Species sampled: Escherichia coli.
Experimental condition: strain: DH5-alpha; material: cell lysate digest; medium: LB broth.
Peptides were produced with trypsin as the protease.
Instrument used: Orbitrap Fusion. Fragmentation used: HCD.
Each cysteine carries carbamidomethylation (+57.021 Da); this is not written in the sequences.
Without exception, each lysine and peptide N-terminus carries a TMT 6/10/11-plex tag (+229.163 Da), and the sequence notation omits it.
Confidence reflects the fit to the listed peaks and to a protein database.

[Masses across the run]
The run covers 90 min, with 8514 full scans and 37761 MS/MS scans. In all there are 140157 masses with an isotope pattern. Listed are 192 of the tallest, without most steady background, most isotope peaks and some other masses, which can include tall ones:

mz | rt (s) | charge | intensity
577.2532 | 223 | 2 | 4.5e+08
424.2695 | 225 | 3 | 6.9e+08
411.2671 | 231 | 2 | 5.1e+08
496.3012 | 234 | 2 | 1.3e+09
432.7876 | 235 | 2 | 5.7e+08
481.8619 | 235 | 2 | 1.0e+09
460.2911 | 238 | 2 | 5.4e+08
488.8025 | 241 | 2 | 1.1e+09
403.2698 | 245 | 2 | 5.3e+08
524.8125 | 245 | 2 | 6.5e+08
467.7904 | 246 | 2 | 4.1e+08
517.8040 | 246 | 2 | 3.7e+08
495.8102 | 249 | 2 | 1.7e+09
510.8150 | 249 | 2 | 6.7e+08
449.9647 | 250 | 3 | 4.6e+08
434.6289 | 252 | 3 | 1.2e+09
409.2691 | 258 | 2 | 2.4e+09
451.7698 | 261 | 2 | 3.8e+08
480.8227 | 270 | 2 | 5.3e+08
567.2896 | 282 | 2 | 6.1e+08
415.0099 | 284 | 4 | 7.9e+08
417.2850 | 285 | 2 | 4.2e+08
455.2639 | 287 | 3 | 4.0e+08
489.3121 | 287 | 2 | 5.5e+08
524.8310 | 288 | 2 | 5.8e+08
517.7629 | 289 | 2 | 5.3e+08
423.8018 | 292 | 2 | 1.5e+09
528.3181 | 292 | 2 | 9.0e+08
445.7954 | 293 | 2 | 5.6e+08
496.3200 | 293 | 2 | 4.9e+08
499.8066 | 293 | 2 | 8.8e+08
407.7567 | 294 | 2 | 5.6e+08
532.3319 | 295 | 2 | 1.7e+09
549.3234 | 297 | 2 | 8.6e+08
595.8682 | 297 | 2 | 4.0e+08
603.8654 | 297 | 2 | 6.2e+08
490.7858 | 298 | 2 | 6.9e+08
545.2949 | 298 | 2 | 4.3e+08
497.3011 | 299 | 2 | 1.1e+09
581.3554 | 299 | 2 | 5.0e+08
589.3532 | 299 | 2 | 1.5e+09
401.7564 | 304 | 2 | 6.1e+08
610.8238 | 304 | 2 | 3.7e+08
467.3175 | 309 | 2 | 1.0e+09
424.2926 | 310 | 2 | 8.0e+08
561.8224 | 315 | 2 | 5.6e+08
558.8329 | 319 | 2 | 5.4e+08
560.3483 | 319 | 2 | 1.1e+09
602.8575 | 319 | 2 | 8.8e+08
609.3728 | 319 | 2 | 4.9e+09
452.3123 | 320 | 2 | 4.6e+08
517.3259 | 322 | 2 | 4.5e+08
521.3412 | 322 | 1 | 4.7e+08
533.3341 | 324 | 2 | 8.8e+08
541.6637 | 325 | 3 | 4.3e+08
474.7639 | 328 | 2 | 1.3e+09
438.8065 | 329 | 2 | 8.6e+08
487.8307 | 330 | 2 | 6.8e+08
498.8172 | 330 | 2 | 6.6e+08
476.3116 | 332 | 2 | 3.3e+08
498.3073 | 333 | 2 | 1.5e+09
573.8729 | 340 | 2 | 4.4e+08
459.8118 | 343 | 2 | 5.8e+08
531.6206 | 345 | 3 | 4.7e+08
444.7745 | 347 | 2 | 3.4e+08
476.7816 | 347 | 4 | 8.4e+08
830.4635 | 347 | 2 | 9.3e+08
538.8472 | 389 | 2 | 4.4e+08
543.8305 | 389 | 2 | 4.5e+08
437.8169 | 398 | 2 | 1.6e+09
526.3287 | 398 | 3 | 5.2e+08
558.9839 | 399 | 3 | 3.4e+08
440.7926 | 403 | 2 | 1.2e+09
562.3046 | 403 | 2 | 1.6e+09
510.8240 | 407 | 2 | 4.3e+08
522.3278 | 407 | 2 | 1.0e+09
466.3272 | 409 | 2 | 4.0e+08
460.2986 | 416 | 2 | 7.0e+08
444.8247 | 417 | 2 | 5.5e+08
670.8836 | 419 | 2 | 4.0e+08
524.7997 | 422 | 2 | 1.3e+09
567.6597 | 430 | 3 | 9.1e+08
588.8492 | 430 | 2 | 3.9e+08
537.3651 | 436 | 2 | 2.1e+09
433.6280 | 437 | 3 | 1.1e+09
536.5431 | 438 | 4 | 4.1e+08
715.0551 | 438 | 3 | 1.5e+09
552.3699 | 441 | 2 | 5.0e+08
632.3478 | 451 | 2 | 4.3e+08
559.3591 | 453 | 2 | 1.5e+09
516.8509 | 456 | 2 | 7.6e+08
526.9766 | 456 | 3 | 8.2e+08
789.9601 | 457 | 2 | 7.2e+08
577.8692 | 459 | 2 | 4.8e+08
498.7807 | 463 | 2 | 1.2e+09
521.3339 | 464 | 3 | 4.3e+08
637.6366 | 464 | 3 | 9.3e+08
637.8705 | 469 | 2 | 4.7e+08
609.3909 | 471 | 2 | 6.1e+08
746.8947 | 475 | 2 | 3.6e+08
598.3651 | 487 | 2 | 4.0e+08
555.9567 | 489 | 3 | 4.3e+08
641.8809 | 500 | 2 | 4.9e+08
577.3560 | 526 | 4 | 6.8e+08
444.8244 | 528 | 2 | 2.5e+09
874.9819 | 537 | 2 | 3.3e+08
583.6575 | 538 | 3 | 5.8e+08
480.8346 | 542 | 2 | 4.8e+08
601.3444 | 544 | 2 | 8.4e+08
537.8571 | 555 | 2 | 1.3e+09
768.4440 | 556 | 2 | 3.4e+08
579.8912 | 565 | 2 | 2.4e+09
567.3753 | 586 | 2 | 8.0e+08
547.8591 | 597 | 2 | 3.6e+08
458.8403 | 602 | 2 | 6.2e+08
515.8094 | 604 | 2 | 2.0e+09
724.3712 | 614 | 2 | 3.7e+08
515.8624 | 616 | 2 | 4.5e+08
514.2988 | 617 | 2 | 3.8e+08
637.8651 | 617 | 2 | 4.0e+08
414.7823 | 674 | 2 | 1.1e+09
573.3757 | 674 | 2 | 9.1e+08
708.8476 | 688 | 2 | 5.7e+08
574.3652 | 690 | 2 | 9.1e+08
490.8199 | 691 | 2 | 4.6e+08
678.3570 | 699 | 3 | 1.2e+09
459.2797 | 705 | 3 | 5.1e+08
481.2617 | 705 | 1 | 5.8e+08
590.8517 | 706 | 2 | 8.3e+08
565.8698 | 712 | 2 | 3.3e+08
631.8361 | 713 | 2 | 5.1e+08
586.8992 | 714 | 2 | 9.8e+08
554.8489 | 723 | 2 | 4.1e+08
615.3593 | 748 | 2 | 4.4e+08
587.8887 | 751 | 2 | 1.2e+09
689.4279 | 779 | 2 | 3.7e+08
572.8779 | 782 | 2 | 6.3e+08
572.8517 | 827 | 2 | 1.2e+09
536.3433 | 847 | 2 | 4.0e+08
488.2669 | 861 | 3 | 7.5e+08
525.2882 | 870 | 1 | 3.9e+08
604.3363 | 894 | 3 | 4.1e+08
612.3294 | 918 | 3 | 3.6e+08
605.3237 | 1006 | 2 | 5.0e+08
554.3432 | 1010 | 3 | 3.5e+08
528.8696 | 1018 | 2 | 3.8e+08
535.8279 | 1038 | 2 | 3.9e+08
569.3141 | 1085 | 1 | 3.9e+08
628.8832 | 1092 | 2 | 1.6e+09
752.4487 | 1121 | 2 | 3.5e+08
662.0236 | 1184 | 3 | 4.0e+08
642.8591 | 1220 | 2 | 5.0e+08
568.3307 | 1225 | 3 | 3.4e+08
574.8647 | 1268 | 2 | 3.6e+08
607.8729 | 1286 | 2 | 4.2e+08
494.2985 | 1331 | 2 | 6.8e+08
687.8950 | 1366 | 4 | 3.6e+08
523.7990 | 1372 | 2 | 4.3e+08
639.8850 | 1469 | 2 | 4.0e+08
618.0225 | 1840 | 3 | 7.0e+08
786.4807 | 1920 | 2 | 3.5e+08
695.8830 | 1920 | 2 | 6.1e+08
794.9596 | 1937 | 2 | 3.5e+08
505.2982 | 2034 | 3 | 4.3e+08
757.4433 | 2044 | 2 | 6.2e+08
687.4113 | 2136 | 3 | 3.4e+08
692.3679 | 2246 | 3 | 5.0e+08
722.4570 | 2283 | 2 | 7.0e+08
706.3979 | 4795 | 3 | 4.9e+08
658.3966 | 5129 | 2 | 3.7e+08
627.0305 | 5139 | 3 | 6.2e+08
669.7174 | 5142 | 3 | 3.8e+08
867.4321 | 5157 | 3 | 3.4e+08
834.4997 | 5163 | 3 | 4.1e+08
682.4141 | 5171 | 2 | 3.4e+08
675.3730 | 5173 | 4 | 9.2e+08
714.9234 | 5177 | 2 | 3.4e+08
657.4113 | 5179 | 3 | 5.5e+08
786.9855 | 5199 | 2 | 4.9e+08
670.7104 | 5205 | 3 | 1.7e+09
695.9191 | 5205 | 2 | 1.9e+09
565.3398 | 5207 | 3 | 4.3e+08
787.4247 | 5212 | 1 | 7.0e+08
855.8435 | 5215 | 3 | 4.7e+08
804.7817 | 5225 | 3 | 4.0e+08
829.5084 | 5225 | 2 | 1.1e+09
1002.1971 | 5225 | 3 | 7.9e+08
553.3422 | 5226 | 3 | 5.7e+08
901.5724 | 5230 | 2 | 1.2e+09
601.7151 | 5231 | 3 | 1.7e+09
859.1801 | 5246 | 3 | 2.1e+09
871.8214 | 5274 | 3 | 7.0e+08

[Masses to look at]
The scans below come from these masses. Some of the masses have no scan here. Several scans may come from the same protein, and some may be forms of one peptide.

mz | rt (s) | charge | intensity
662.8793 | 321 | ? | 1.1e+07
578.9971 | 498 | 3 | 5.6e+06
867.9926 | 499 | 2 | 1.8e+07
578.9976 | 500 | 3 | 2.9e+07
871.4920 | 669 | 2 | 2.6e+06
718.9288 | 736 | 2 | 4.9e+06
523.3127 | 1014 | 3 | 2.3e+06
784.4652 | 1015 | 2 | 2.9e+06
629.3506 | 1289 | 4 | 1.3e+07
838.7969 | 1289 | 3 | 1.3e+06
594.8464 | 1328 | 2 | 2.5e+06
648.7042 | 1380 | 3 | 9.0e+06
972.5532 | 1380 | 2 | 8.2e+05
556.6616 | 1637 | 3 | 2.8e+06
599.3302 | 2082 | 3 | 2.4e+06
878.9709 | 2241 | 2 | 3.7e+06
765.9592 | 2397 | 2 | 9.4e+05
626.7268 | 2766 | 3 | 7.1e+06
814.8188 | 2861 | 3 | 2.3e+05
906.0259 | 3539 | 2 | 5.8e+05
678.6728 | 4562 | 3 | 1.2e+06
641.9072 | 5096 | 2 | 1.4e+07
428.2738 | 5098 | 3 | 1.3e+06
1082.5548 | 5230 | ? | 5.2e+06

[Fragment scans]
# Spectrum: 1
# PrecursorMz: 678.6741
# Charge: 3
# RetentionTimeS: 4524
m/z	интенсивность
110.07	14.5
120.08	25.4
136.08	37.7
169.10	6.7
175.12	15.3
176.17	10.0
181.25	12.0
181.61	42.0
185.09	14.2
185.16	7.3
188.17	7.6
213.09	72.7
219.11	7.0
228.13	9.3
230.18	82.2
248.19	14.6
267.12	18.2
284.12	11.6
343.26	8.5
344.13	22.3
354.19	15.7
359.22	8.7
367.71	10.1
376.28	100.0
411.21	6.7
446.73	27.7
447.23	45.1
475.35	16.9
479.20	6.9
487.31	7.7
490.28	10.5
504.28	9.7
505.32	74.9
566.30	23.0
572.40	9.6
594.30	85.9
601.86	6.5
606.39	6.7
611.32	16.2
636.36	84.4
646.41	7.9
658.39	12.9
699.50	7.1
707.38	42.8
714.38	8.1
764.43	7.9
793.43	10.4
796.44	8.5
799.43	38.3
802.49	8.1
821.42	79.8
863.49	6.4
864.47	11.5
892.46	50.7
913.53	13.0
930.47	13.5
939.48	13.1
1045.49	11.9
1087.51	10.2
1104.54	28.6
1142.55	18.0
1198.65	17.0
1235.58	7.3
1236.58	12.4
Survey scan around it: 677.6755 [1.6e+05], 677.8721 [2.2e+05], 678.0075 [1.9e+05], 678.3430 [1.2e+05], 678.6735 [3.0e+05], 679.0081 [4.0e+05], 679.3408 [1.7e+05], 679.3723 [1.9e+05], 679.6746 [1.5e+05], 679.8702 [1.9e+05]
Best candidate: GCFLNAPDMYMEK
Confidence in the match: 0.99
Explained peaks:
Imm-F 120.08
Imm-Y 136.08
int AP 169.10
int PD-CO 185.09
int PD 213.09
int LN 228.13
int APD 284.12
int PDM 344.13
y1 376.28
b2 447.23
y2-H2O 487.31
y2 505.32
a3 566.30
b3 594.30
y3 636.36
b4 707.38
a5 793.43
y4 799.43
b5 821.42
a6 864.47
b6 892.46
y5 930.47
y6 1045.49
b8-NH3 1087.51
b8 1104.54
y7 1142.55
b9 1235.58

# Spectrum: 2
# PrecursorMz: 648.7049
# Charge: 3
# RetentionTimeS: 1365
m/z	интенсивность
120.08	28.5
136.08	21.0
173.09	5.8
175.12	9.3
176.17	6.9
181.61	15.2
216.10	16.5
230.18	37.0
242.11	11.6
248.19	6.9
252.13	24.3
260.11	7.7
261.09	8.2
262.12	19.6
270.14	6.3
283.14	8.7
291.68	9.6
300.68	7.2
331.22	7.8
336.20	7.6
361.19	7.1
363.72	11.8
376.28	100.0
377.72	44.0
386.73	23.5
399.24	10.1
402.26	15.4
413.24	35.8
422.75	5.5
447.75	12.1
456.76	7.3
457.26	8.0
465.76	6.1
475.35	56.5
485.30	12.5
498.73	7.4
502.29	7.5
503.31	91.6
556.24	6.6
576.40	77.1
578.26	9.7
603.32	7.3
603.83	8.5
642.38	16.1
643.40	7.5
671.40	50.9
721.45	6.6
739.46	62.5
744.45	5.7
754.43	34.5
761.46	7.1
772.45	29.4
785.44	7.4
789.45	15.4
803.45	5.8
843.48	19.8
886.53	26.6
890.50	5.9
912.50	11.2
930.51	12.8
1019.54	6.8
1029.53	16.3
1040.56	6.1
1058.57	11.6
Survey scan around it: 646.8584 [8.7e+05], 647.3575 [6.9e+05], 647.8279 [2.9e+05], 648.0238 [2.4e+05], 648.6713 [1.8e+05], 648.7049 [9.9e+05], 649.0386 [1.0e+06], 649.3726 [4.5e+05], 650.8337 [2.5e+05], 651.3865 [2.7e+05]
Best candidate: TATPATASQFYTVK
Confidence in the match: 0.99
Explained peaks:
Imm-F 120.08
Imm-Y 136.08
int AT 173.09
int SQ 216.10
int ATP-H2O 252.13
int ATP 270.14
b1 331.22
y1 376.28
b2 402.26
y2 475.35
b3-H2O 485.30
b3 503.31
y3 576.40
a5 643.40
b5 671.40
y4-H2O 721.45
y4 739.46
a6 744.45
b6-H2O 754.43
b6 772.45
b7 843.48
y5 886.53
b8-H2O 912.50
b8 930.51
b9-H2O 1040.56
b9 1058.57

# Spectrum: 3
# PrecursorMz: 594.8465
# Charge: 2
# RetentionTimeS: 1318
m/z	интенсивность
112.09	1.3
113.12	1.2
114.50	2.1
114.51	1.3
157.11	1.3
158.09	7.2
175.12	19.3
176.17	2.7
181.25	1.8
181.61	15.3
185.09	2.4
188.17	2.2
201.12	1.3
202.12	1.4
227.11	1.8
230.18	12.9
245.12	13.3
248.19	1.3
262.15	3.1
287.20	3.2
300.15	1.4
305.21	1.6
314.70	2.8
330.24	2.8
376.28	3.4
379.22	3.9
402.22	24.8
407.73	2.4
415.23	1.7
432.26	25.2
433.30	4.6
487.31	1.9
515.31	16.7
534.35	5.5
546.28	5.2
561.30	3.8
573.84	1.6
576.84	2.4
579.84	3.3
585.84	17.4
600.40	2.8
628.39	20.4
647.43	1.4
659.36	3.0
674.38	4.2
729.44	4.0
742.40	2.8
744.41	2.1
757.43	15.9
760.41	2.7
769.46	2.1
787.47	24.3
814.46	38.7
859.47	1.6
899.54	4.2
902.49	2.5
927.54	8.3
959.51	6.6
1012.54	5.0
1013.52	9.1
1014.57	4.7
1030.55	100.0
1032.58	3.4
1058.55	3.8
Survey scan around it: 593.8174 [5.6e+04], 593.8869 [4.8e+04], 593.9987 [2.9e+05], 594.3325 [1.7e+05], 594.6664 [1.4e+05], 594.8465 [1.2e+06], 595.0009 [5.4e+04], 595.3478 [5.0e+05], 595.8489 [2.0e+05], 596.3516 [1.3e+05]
Best candidate: GDLLEGISR
Confidence in the match: 0.99
Explained peaks:
Imm-R-NH3 112.09
y1-H2O 157.11
y1-NH3 158.09
y1 175.12
int IS 201.12
y2-NH3 245.12
y2 262.15
b1 287.20
int LEG 300.15
b2 402.22
y4-NH3 415.23
y4 432.26
a3 487.31
b3 515.31
y5 561.30
precursor-H2O^2+ 585.84
a4 600.40
b4 628.39
y6 674.38
a5 729.44
b5 757.43
y7-H2O 769.46
y7 787.47
b6 814.46
a7 899.54
y8 902.49
b7 927.54
b8 1014.57
Apparently also in the isolation window: SNDLTVNCLTGK (3+), giving y3 534.35, y4 647.43, b4 659.36, b5 760.41, b6 859.47

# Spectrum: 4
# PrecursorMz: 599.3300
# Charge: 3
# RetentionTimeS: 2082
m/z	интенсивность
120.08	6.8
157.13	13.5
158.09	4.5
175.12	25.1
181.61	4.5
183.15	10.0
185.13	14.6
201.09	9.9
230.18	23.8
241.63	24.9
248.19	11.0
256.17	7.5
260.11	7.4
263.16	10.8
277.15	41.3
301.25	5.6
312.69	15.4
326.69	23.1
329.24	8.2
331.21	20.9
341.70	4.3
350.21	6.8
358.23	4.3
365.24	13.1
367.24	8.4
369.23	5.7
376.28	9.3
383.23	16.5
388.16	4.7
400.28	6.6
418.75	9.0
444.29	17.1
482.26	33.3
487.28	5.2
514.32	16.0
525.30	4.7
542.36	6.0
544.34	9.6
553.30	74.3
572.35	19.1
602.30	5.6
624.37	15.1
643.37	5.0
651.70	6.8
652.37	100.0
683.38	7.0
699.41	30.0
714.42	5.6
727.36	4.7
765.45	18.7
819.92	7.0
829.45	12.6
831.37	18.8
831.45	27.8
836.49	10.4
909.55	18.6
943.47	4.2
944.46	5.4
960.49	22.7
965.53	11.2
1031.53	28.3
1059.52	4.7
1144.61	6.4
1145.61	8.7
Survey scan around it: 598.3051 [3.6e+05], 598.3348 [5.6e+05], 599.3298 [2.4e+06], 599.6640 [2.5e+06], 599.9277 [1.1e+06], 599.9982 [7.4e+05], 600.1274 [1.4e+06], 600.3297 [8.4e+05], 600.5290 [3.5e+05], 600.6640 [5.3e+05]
Best candidate: HDAVIAEMQQLGVR
Confidence in the match: 0.99
Explained peaks:
int IA-CO 157.13
y1-NH3 158.09
y1 175.12
int IA 185.13
int AE 201.09
b2^2+ 241.63
int MQ 260.11
b3^2+ 277.15
b4^2+ 326.69
y3 331.21
b1 367.24
b5^2+ 383.23
int MQQ 388.16
b6^2+ 418.75
y4 444.29
b2 482.26
a3 525.30
b3 553.30
y5 572.35
a4 624.37
b4 652.37
y6-NH3 683.38
b5 765.45
y7 831.45
b6 836.49
y8-NH3 943.47
y8 960.49
b7 965.53
y9 1031.53
y10 1144.61
y10 M+1 1145.61

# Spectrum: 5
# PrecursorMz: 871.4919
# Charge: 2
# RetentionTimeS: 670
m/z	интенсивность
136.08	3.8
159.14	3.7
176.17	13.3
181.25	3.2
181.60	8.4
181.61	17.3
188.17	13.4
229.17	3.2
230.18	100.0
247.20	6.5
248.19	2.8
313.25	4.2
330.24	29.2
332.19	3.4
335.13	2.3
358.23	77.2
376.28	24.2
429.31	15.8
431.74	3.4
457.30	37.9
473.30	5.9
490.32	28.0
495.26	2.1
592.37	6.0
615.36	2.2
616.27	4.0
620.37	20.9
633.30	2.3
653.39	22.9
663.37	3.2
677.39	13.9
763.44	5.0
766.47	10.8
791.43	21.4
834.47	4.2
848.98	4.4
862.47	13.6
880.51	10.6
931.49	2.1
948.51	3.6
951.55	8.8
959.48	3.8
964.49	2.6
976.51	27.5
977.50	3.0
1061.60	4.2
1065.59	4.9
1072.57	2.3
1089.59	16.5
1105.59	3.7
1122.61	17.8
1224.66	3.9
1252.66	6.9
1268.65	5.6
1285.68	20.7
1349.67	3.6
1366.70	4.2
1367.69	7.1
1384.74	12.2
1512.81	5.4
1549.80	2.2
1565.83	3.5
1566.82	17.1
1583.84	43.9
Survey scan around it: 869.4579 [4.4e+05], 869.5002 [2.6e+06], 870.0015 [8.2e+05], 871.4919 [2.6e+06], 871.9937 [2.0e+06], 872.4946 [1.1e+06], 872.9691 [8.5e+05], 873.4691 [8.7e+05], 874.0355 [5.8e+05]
Best candidate: QVYGNANLYNK
Confidence in the match: 0.99
Explained peaks:
Imm-Y 136.08
a1 330.24
b1 358.23
y1 376.28
a2 429.31
b2 457.30
y2-NH3 473.30
y2 490.32
a3 592.37
b3 620.37
y3 653.39
b4 677.39
a5 763.44
y4 766.47
b5 791.43
a6 834.47
b6 862.47
y5 880.51
a7 948.51
y6 951.55
b7-NH3 959.48
b7 976.51
a8 1061.60
y7 1065.59
b8-NH3 1072.57
b8 1089.59
y8-NH3 1105.59
y8 1122.61
a9 1224.66
b9 1252.66
y9-NH3 1268.65
y9 1285.68
b10-NH3 1349.67
b10 1366.70
y10 1384.74

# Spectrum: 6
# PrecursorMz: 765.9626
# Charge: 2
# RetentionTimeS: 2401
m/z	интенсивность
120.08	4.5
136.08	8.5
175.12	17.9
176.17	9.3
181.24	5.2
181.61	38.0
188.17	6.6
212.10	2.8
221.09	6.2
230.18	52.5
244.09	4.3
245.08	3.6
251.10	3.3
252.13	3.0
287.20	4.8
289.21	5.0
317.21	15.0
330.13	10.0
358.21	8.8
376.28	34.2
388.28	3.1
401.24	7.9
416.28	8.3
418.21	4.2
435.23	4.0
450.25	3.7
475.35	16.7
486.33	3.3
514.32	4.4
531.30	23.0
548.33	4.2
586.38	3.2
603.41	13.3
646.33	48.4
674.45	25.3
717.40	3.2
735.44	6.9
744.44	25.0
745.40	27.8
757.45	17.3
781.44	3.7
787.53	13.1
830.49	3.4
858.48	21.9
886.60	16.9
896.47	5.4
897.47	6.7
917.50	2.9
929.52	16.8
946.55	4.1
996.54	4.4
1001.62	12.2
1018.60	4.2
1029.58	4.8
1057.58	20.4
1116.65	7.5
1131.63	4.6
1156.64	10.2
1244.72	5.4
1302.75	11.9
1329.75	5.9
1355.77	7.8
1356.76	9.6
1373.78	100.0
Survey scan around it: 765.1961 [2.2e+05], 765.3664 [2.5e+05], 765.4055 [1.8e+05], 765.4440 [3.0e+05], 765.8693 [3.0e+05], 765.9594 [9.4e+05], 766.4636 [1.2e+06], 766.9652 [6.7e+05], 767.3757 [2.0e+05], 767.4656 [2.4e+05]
Best candidate: GNIATTETLLIR
Confidence in the match: 0.45
Close rivals: anything else, probability 0.55
Explained peaks:
y1 175.12
b2 401.24
a3 486.33
b3 514.32
precursor-NH3^2+ 757.45
y8-NH3 929.52
y8 946.55
y11 1244.72

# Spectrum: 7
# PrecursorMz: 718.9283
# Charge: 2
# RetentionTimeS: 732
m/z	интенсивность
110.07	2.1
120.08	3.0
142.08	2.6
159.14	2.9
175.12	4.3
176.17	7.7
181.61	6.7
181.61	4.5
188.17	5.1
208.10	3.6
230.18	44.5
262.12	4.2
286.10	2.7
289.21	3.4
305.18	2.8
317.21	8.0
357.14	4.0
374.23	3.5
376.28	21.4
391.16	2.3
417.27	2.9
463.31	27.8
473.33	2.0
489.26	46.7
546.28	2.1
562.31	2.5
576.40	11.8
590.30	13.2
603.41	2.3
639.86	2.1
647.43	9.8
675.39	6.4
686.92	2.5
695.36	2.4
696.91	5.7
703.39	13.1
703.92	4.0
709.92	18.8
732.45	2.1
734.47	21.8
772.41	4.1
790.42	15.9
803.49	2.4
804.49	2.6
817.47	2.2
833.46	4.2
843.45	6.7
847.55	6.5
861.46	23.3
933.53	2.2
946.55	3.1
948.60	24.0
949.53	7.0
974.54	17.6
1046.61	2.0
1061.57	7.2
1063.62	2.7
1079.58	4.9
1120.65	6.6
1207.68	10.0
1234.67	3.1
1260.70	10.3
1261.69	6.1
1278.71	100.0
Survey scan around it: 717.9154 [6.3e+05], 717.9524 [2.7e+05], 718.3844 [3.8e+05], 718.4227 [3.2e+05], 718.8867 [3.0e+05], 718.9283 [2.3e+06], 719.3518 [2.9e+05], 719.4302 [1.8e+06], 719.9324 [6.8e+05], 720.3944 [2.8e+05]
Best candidate: SGDTLSAISK
Confidence in the match: 0.99
Explained peaks:
a1 289.21
b1 317.21
b2 374.23
y1 376.28
y2 463.31
b3 489.26
a4 562.31
y3 576.40
b4 590.30
y4 647.43
a5 675.39
b5 703.39
precursor-H2O^2+ 709.92
y5 734.47
b6-H2O 772.41
b6 790.42
a7 833.46
b7-H2O 843.45
y6 847.55
b7 861.46
a8 946.55
y7 948.60
b8 974.54
y8-NH3 1046.61
b9 1061.57
y8 1063.62
y9 1120.65

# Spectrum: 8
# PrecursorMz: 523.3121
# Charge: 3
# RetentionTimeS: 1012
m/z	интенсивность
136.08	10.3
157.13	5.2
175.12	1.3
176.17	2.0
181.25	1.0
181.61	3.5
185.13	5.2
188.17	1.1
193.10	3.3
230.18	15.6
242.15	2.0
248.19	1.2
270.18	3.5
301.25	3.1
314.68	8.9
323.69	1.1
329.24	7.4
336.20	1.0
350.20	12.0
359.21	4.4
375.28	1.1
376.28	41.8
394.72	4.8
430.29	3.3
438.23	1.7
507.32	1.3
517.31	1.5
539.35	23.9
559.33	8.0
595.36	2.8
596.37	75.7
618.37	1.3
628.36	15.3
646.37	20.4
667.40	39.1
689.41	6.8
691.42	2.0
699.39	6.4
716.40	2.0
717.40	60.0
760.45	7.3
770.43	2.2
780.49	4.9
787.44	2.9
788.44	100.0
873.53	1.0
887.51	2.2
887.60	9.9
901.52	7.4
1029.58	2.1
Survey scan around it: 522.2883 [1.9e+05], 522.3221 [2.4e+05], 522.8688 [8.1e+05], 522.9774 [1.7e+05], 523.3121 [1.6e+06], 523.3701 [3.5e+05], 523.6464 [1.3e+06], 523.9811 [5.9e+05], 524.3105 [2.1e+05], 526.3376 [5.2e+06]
Best candidate: VTESAALAGYK
Confidence in the match: 0.99
Explained peaks:
Imm-Y 136.08
int AL-CO 157.13
int AL 185.13
int LAG 242.15
y2^2+ 270.18
a1 301.25
b1 329.24
y1 376.28
b2 430.29
precursor-H2O^3+ 517.31
y2 539.35
b3 559.33
y3 596.37
a4 618.37
b4-H2O 628.36
b4 646.37
y4 667.40
a5 689.41
b5-H2O 699.39
b5 717.40
a6 760.45
b6-H2O 770.43
y5 780.49
b6 788.44
a7 873.53
b7 901.52
b9 1029.58

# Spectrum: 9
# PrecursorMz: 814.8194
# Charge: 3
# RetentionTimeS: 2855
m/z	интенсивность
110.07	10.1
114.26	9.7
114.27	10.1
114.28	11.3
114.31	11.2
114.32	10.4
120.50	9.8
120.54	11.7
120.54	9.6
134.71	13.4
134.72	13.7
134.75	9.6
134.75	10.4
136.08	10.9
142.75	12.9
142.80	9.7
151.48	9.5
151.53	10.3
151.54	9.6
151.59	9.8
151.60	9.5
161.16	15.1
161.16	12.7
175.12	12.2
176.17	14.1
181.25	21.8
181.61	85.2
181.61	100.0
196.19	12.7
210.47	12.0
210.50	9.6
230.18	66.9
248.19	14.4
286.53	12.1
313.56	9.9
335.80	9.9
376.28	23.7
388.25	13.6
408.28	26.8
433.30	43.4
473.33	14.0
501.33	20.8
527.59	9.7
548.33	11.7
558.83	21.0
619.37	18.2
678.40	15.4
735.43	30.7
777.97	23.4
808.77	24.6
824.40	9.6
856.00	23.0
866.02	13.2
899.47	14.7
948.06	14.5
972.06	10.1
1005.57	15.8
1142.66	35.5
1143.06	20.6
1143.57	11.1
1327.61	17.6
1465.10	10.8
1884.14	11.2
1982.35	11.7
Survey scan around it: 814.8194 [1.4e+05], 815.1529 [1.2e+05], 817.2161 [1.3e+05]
Best candidate: TGIPDADKVNIQIADGK
Confidence in the match: 0.99
Explained peaks:
y1 376.28
b2 388.25
y2 433.30
a3 473.33
b3 501.33
y3 548.33
y4 619.37
b9^2+ 678.40
b10^2+ 735.43
b12^2+ 856.00
b7 899.47
b14^2+ 948.06
b15^2+ 1005.57

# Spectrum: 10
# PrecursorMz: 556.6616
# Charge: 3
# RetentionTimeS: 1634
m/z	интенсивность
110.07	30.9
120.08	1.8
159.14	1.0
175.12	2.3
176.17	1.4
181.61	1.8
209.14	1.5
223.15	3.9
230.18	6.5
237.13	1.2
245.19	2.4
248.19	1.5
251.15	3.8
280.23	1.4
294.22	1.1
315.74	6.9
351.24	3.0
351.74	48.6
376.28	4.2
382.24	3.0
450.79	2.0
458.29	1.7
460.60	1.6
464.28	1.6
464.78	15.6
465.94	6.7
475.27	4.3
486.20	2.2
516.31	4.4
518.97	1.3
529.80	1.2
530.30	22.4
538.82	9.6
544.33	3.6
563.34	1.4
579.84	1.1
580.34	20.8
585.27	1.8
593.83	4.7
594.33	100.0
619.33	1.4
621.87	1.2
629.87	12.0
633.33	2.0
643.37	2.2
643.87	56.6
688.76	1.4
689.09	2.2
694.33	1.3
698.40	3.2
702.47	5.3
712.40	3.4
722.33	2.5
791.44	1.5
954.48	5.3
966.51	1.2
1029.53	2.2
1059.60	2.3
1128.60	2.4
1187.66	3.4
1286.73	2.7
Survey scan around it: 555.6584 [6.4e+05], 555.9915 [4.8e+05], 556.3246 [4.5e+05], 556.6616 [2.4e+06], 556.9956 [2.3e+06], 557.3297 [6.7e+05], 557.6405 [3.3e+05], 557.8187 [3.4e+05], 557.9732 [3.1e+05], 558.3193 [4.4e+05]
Best candidate: KDPEMQVHIL
Confidence in the match: 0.99
Explained peaks:
Imm-H 110.07
int VH 237.13
y2 245.19
b1^2+ 294.22
b2^2+ 351.74
y3 382.24
b4^2+ 464.78
b5^2+ 530.30
b6^2+ 594.33
b7^2+ 643.87
b2 702.47
b8^2+ 712.40
y8 966.51
b5 1059.60
b6 1187.66
b7 1286.73

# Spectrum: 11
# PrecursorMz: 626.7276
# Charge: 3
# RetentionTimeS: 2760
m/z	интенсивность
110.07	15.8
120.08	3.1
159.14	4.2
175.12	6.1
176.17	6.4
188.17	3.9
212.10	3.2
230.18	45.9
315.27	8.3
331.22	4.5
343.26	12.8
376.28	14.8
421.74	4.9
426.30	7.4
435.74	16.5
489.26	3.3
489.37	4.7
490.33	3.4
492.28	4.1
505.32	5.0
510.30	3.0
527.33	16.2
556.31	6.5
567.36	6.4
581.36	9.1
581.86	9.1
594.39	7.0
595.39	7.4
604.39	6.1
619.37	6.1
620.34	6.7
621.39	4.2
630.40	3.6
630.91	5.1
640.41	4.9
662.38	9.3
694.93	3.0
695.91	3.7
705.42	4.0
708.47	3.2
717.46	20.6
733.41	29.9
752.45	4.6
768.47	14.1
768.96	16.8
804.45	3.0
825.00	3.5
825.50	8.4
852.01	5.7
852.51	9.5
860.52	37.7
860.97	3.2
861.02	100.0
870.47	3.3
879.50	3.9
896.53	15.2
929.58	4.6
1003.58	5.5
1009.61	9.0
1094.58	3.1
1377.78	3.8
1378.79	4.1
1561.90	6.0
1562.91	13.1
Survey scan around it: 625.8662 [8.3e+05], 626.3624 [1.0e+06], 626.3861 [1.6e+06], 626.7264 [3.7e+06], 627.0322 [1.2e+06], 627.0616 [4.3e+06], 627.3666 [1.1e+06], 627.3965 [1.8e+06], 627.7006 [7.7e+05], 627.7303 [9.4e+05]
Best candidate: IFEANKPMLK
Confidence in the match: 0.98
Explained peaks:
Imm-F 120.08
a1 315.27
b1 343.26
y1 376.28
y2 489.37
b2 490.33
b6^2+ 581.36
b6^2+ M+1 581.86
b3 619.37
y7^2+ 630.40
y7^2+ M+1 630.91
y8^2+ 694.93
y4 717.46
y9^2+ 768.47
y9^2+ M+1 768.96
b5 804.45

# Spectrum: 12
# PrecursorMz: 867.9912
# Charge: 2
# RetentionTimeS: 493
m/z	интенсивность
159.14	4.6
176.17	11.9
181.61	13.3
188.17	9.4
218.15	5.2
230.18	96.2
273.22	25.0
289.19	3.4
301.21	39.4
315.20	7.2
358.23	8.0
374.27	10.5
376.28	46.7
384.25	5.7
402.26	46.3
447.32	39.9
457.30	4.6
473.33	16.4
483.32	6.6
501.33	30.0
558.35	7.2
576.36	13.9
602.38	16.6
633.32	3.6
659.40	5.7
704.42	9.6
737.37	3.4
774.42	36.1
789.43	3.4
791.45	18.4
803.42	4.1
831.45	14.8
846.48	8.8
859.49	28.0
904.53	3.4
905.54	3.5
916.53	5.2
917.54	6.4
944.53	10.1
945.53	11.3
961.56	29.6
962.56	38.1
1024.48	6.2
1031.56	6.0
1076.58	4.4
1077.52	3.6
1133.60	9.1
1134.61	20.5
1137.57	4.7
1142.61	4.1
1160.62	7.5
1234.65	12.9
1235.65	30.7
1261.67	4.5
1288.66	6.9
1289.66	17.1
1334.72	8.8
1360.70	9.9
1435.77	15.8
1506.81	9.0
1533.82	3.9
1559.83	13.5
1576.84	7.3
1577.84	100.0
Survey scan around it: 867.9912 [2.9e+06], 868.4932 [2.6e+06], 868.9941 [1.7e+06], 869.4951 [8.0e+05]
Best candidate: ATVTGDGLSQEAK
Confidence in the match: 0.99
Explained peaks:
a1 273.22
b1 301.21
a2 374.27
y1 376.28
b2-H2O 384.25
b2 402.26
y2 447.32
a3 473.33
b3-H2O 483.32
b3 501.33
y3-H2O 558.35
y3 576.36
b4 602.38
b5 659.40
y4 704.42
b6 774.42
y5 791.45
b7 831.45
precursor-NH3^2+ 859.49
y6 904.53
y6 M+1 905.54
a8 916.53
b8 944.53
b8 M+1 945.53
y7 961.56
b9 1031.56
y8 1076.58
y9 1133.60
b10-NH3 1142.61
y10 1234.65
b11 1288.66

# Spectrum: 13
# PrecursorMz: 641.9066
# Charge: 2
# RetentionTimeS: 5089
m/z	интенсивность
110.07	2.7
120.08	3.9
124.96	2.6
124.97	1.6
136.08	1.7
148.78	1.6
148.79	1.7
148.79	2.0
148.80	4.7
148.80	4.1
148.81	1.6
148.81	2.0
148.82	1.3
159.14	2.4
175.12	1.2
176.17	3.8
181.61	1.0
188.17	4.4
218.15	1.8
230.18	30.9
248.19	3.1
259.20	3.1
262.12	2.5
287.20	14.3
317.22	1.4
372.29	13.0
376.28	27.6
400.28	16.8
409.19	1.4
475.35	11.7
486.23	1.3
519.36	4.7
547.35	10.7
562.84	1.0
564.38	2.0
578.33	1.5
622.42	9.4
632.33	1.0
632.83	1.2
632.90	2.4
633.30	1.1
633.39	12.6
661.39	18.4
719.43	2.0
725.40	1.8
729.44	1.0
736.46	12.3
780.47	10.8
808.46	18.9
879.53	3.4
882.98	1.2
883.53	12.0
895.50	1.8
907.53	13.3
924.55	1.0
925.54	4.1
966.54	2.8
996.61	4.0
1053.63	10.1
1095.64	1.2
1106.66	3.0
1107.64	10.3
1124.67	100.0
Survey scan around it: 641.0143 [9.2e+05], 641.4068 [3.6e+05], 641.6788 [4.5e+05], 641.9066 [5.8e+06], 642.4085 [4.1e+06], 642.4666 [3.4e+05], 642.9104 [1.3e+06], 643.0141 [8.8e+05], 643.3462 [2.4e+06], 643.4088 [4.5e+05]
Best candidate: GLFNFVK
Confidence in the match: 0.99
Explained peaks:
Imm-F 120.08
a1 259.20
int FN 262.12
b1 287.20
a2 372.29
y1 376.28
b2 400.28
y2 475.35
a3 519.36
b3 547.35
y3 622.42
precursor-H2O^2+ 632.90
precursor-NH3^2+ 633.39
b4 661.39
y4-NH3 719.43
y4 736.46
a5 780.47
b5 808.46
a6 879.53
y5 883.53
b6 907.53
y6 996.61

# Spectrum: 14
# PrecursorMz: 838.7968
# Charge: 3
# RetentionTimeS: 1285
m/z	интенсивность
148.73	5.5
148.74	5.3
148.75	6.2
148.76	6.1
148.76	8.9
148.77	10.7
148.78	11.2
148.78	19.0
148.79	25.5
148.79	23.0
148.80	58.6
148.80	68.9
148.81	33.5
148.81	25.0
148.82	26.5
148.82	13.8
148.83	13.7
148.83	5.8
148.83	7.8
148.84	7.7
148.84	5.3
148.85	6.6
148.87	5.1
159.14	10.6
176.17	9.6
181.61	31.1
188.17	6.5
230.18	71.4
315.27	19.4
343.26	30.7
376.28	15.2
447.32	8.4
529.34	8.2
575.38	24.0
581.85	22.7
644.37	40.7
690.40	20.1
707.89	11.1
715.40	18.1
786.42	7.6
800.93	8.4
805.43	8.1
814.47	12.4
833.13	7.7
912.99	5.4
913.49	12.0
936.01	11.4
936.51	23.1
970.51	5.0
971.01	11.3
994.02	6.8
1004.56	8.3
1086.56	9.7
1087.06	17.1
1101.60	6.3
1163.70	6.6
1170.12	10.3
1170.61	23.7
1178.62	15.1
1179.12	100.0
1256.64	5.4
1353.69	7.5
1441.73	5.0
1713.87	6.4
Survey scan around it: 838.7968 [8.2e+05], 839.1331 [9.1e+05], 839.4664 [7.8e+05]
Best candidate: LWDAVTGQHDKDDQAK
Confidence in the match: 0.99
Explained peaks:
a1 315.27
b1 343.26
y1 376.28
y2 447.32
b2 529.34
y3 575.38
y6^2+ 581.85
b3 644.37
y4 690.40
y8^2+ 707.89
b4 715.40
y5 805.43
b5 814.47
precursor-NH3^3+ 833.13
b12^2+ 912.99
y13^2+ 936.01
y13^2+ M+1 936.51
b13^2+ 970.51
b13^2+ M+1 971.01
y15^2+ 1086.56
y15^2+ M+1 1087.06

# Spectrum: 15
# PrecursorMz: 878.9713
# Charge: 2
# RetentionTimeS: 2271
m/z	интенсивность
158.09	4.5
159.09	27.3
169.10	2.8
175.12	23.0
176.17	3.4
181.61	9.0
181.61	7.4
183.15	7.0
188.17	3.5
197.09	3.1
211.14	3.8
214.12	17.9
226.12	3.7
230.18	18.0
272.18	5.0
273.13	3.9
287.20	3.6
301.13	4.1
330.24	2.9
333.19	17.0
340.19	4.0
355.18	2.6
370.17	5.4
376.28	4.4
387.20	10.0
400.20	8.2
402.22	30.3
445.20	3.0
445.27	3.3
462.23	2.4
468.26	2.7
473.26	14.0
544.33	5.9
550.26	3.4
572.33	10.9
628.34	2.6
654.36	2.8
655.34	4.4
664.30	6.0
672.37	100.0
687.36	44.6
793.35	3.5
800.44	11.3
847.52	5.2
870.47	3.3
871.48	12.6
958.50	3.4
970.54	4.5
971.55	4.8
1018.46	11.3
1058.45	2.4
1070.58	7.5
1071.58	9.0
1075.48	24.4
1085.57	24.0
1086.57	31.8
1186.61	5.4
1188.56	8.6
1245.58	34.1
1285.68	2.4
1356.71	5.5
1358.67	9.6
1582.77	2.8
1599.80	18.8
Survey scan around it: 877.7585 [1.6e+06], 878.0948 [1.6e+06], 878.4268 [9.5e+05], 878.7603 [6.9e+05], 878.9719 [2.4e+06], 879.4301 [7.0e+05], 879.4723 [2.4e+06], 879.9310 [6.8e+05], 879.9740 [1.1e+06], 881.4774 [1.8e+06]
Best candidate: GDAVDIAVDPIEGTR
Confidence in the match: 0.99
Explained peaks:
y1-NH3 158.09
y1 175.12
int PI-CO 183.15
int PI 211.14
b1 287.20
y3 333.19
int PIE 340.19
b2 402.22
y4-NH3 445.20
a3 445.27
y4 462.23
b3 473.26
a4 544.33
b4 572.33
y6-H2O 654.36
y6-NH3 655.34
y6 672.37
b5 687.36
b6 800.44
precursor-NH3^2+ 870.47
b7 871.48
b8 970.54
b8 M+1 971.55
y10 1070.58
y10 M+1 1071.58
b9 1085.57
b9 M+1 1086.57

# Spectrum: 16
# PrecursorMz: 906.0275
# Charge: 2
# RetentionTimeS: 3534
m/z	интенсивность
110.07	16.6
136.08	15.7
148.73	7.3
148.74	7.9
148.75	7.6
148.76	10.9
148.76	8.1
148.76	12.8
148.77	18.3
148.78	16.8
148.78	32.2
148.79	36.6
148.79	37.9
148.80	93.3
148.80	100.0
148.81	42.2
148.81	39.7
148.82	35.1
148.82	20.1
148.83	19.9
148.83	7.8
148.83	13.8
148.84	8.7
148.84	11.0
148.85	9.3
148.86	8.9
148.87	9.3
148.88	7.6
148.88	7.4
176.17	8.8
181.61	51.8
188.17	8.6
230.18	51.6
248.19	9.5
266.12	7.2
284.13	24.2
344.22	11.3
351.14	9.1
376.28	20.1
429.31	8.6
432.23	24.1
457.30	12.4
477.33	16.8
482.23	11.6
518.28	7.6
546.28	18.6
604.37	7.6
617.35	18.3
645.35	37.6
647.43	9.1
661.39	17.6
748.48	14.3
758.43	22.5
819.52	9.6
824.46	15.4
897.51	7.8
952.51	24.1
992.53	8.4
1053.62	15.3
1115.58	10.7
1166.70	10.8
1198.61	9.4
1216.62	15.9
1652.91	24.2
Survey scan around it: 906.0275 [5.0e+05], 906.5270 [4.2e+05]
Best candidate: SDNVIFSATGITK
Confidence in the match: 0.99
Explained peaks:
y1 376.28
b2 432.23
y2 477.33
a3 518.28
b3 546.28
a4 617.35
b4 645.35
y4 647.43
y5 748.48
b5 758.43
y6 819.52
precursor-NH3^2+ 897.51
b7 992.53
y8 1053.62
y9 1166.70

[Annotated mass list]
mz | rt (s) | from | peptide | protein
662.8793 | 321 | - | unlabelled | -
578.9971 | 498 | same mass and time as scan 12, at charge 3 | ATVTGDGLSQEAK | kbp
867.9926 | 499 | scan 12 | ATVTGDGLSQEAK | kbp
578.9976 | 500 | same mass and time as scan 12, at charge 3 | ATVTGDGLSQEAK | kbp
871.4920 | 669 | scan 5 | QVYGNANLYNK | kbp
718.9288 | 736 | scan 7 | SGDTLSAISK | kbp
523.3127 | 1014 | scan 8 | VTESAALAGYK | glpX
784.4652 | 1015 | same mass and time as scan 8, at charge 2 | VTESAALAGYK | glpX
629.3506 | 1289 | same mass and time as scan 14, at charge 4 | LWDAVTGQHDKDDQAK | kbp
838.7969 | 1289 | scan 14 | LWDAVTGQHDKDDQAK | kbp
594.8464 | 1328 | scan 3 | GDLLEGISR | glpX
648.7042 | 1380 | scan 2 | TATPATASQFYTVK | kbp
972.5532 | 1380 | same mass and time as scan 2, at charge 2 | TATPATASQFYTVK | kbp
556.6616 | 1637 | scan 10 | KDPEMQVHIL | glpX
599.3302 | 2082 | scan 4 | HDAVIAEMQQLGVR | glpX
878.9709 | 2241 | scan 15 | GDAVDIAVDPIEGTR | glpX
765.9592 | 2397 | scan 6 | GNIATTETLLIR (only a guess) | glpX, if the peptide is right
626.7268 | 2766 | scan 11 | IFEANKPMLK | kbp
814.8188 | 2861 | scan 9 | TGIPDADKVNIQIADGK | kbp
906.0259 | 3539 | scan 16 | SDNVIFSATGITK | glpX
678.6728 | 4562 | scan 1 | GCFLNAPDMYMEK | glpX
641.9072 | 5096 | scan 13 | GLFNFVK | kbp
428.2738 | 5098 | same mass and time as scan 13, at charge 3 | GLFNFVK | kbp
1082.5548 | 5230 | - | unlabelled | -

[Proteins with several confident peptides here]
- Scans 1, 3, 4, 8, 10, 15 and 16: 7 peptides of Fructose-1,6-bisphosphatase 1 class 2 (glpX, P0A9C9). These scans cover residues 12-22, 77-91, 110-122, 167-180, 275-296 and 327-336 of its 336 residues. Scan 6 may belong here too.
- Scans 2, 5, 7, 9, 11, 12, 13 and 14: 8 peptides of Potassium binding protein Kbp (kbp, P0ADE6). These scans cover residues 2-8, 14-29, 38-67 and 89-133 of its 149 residues.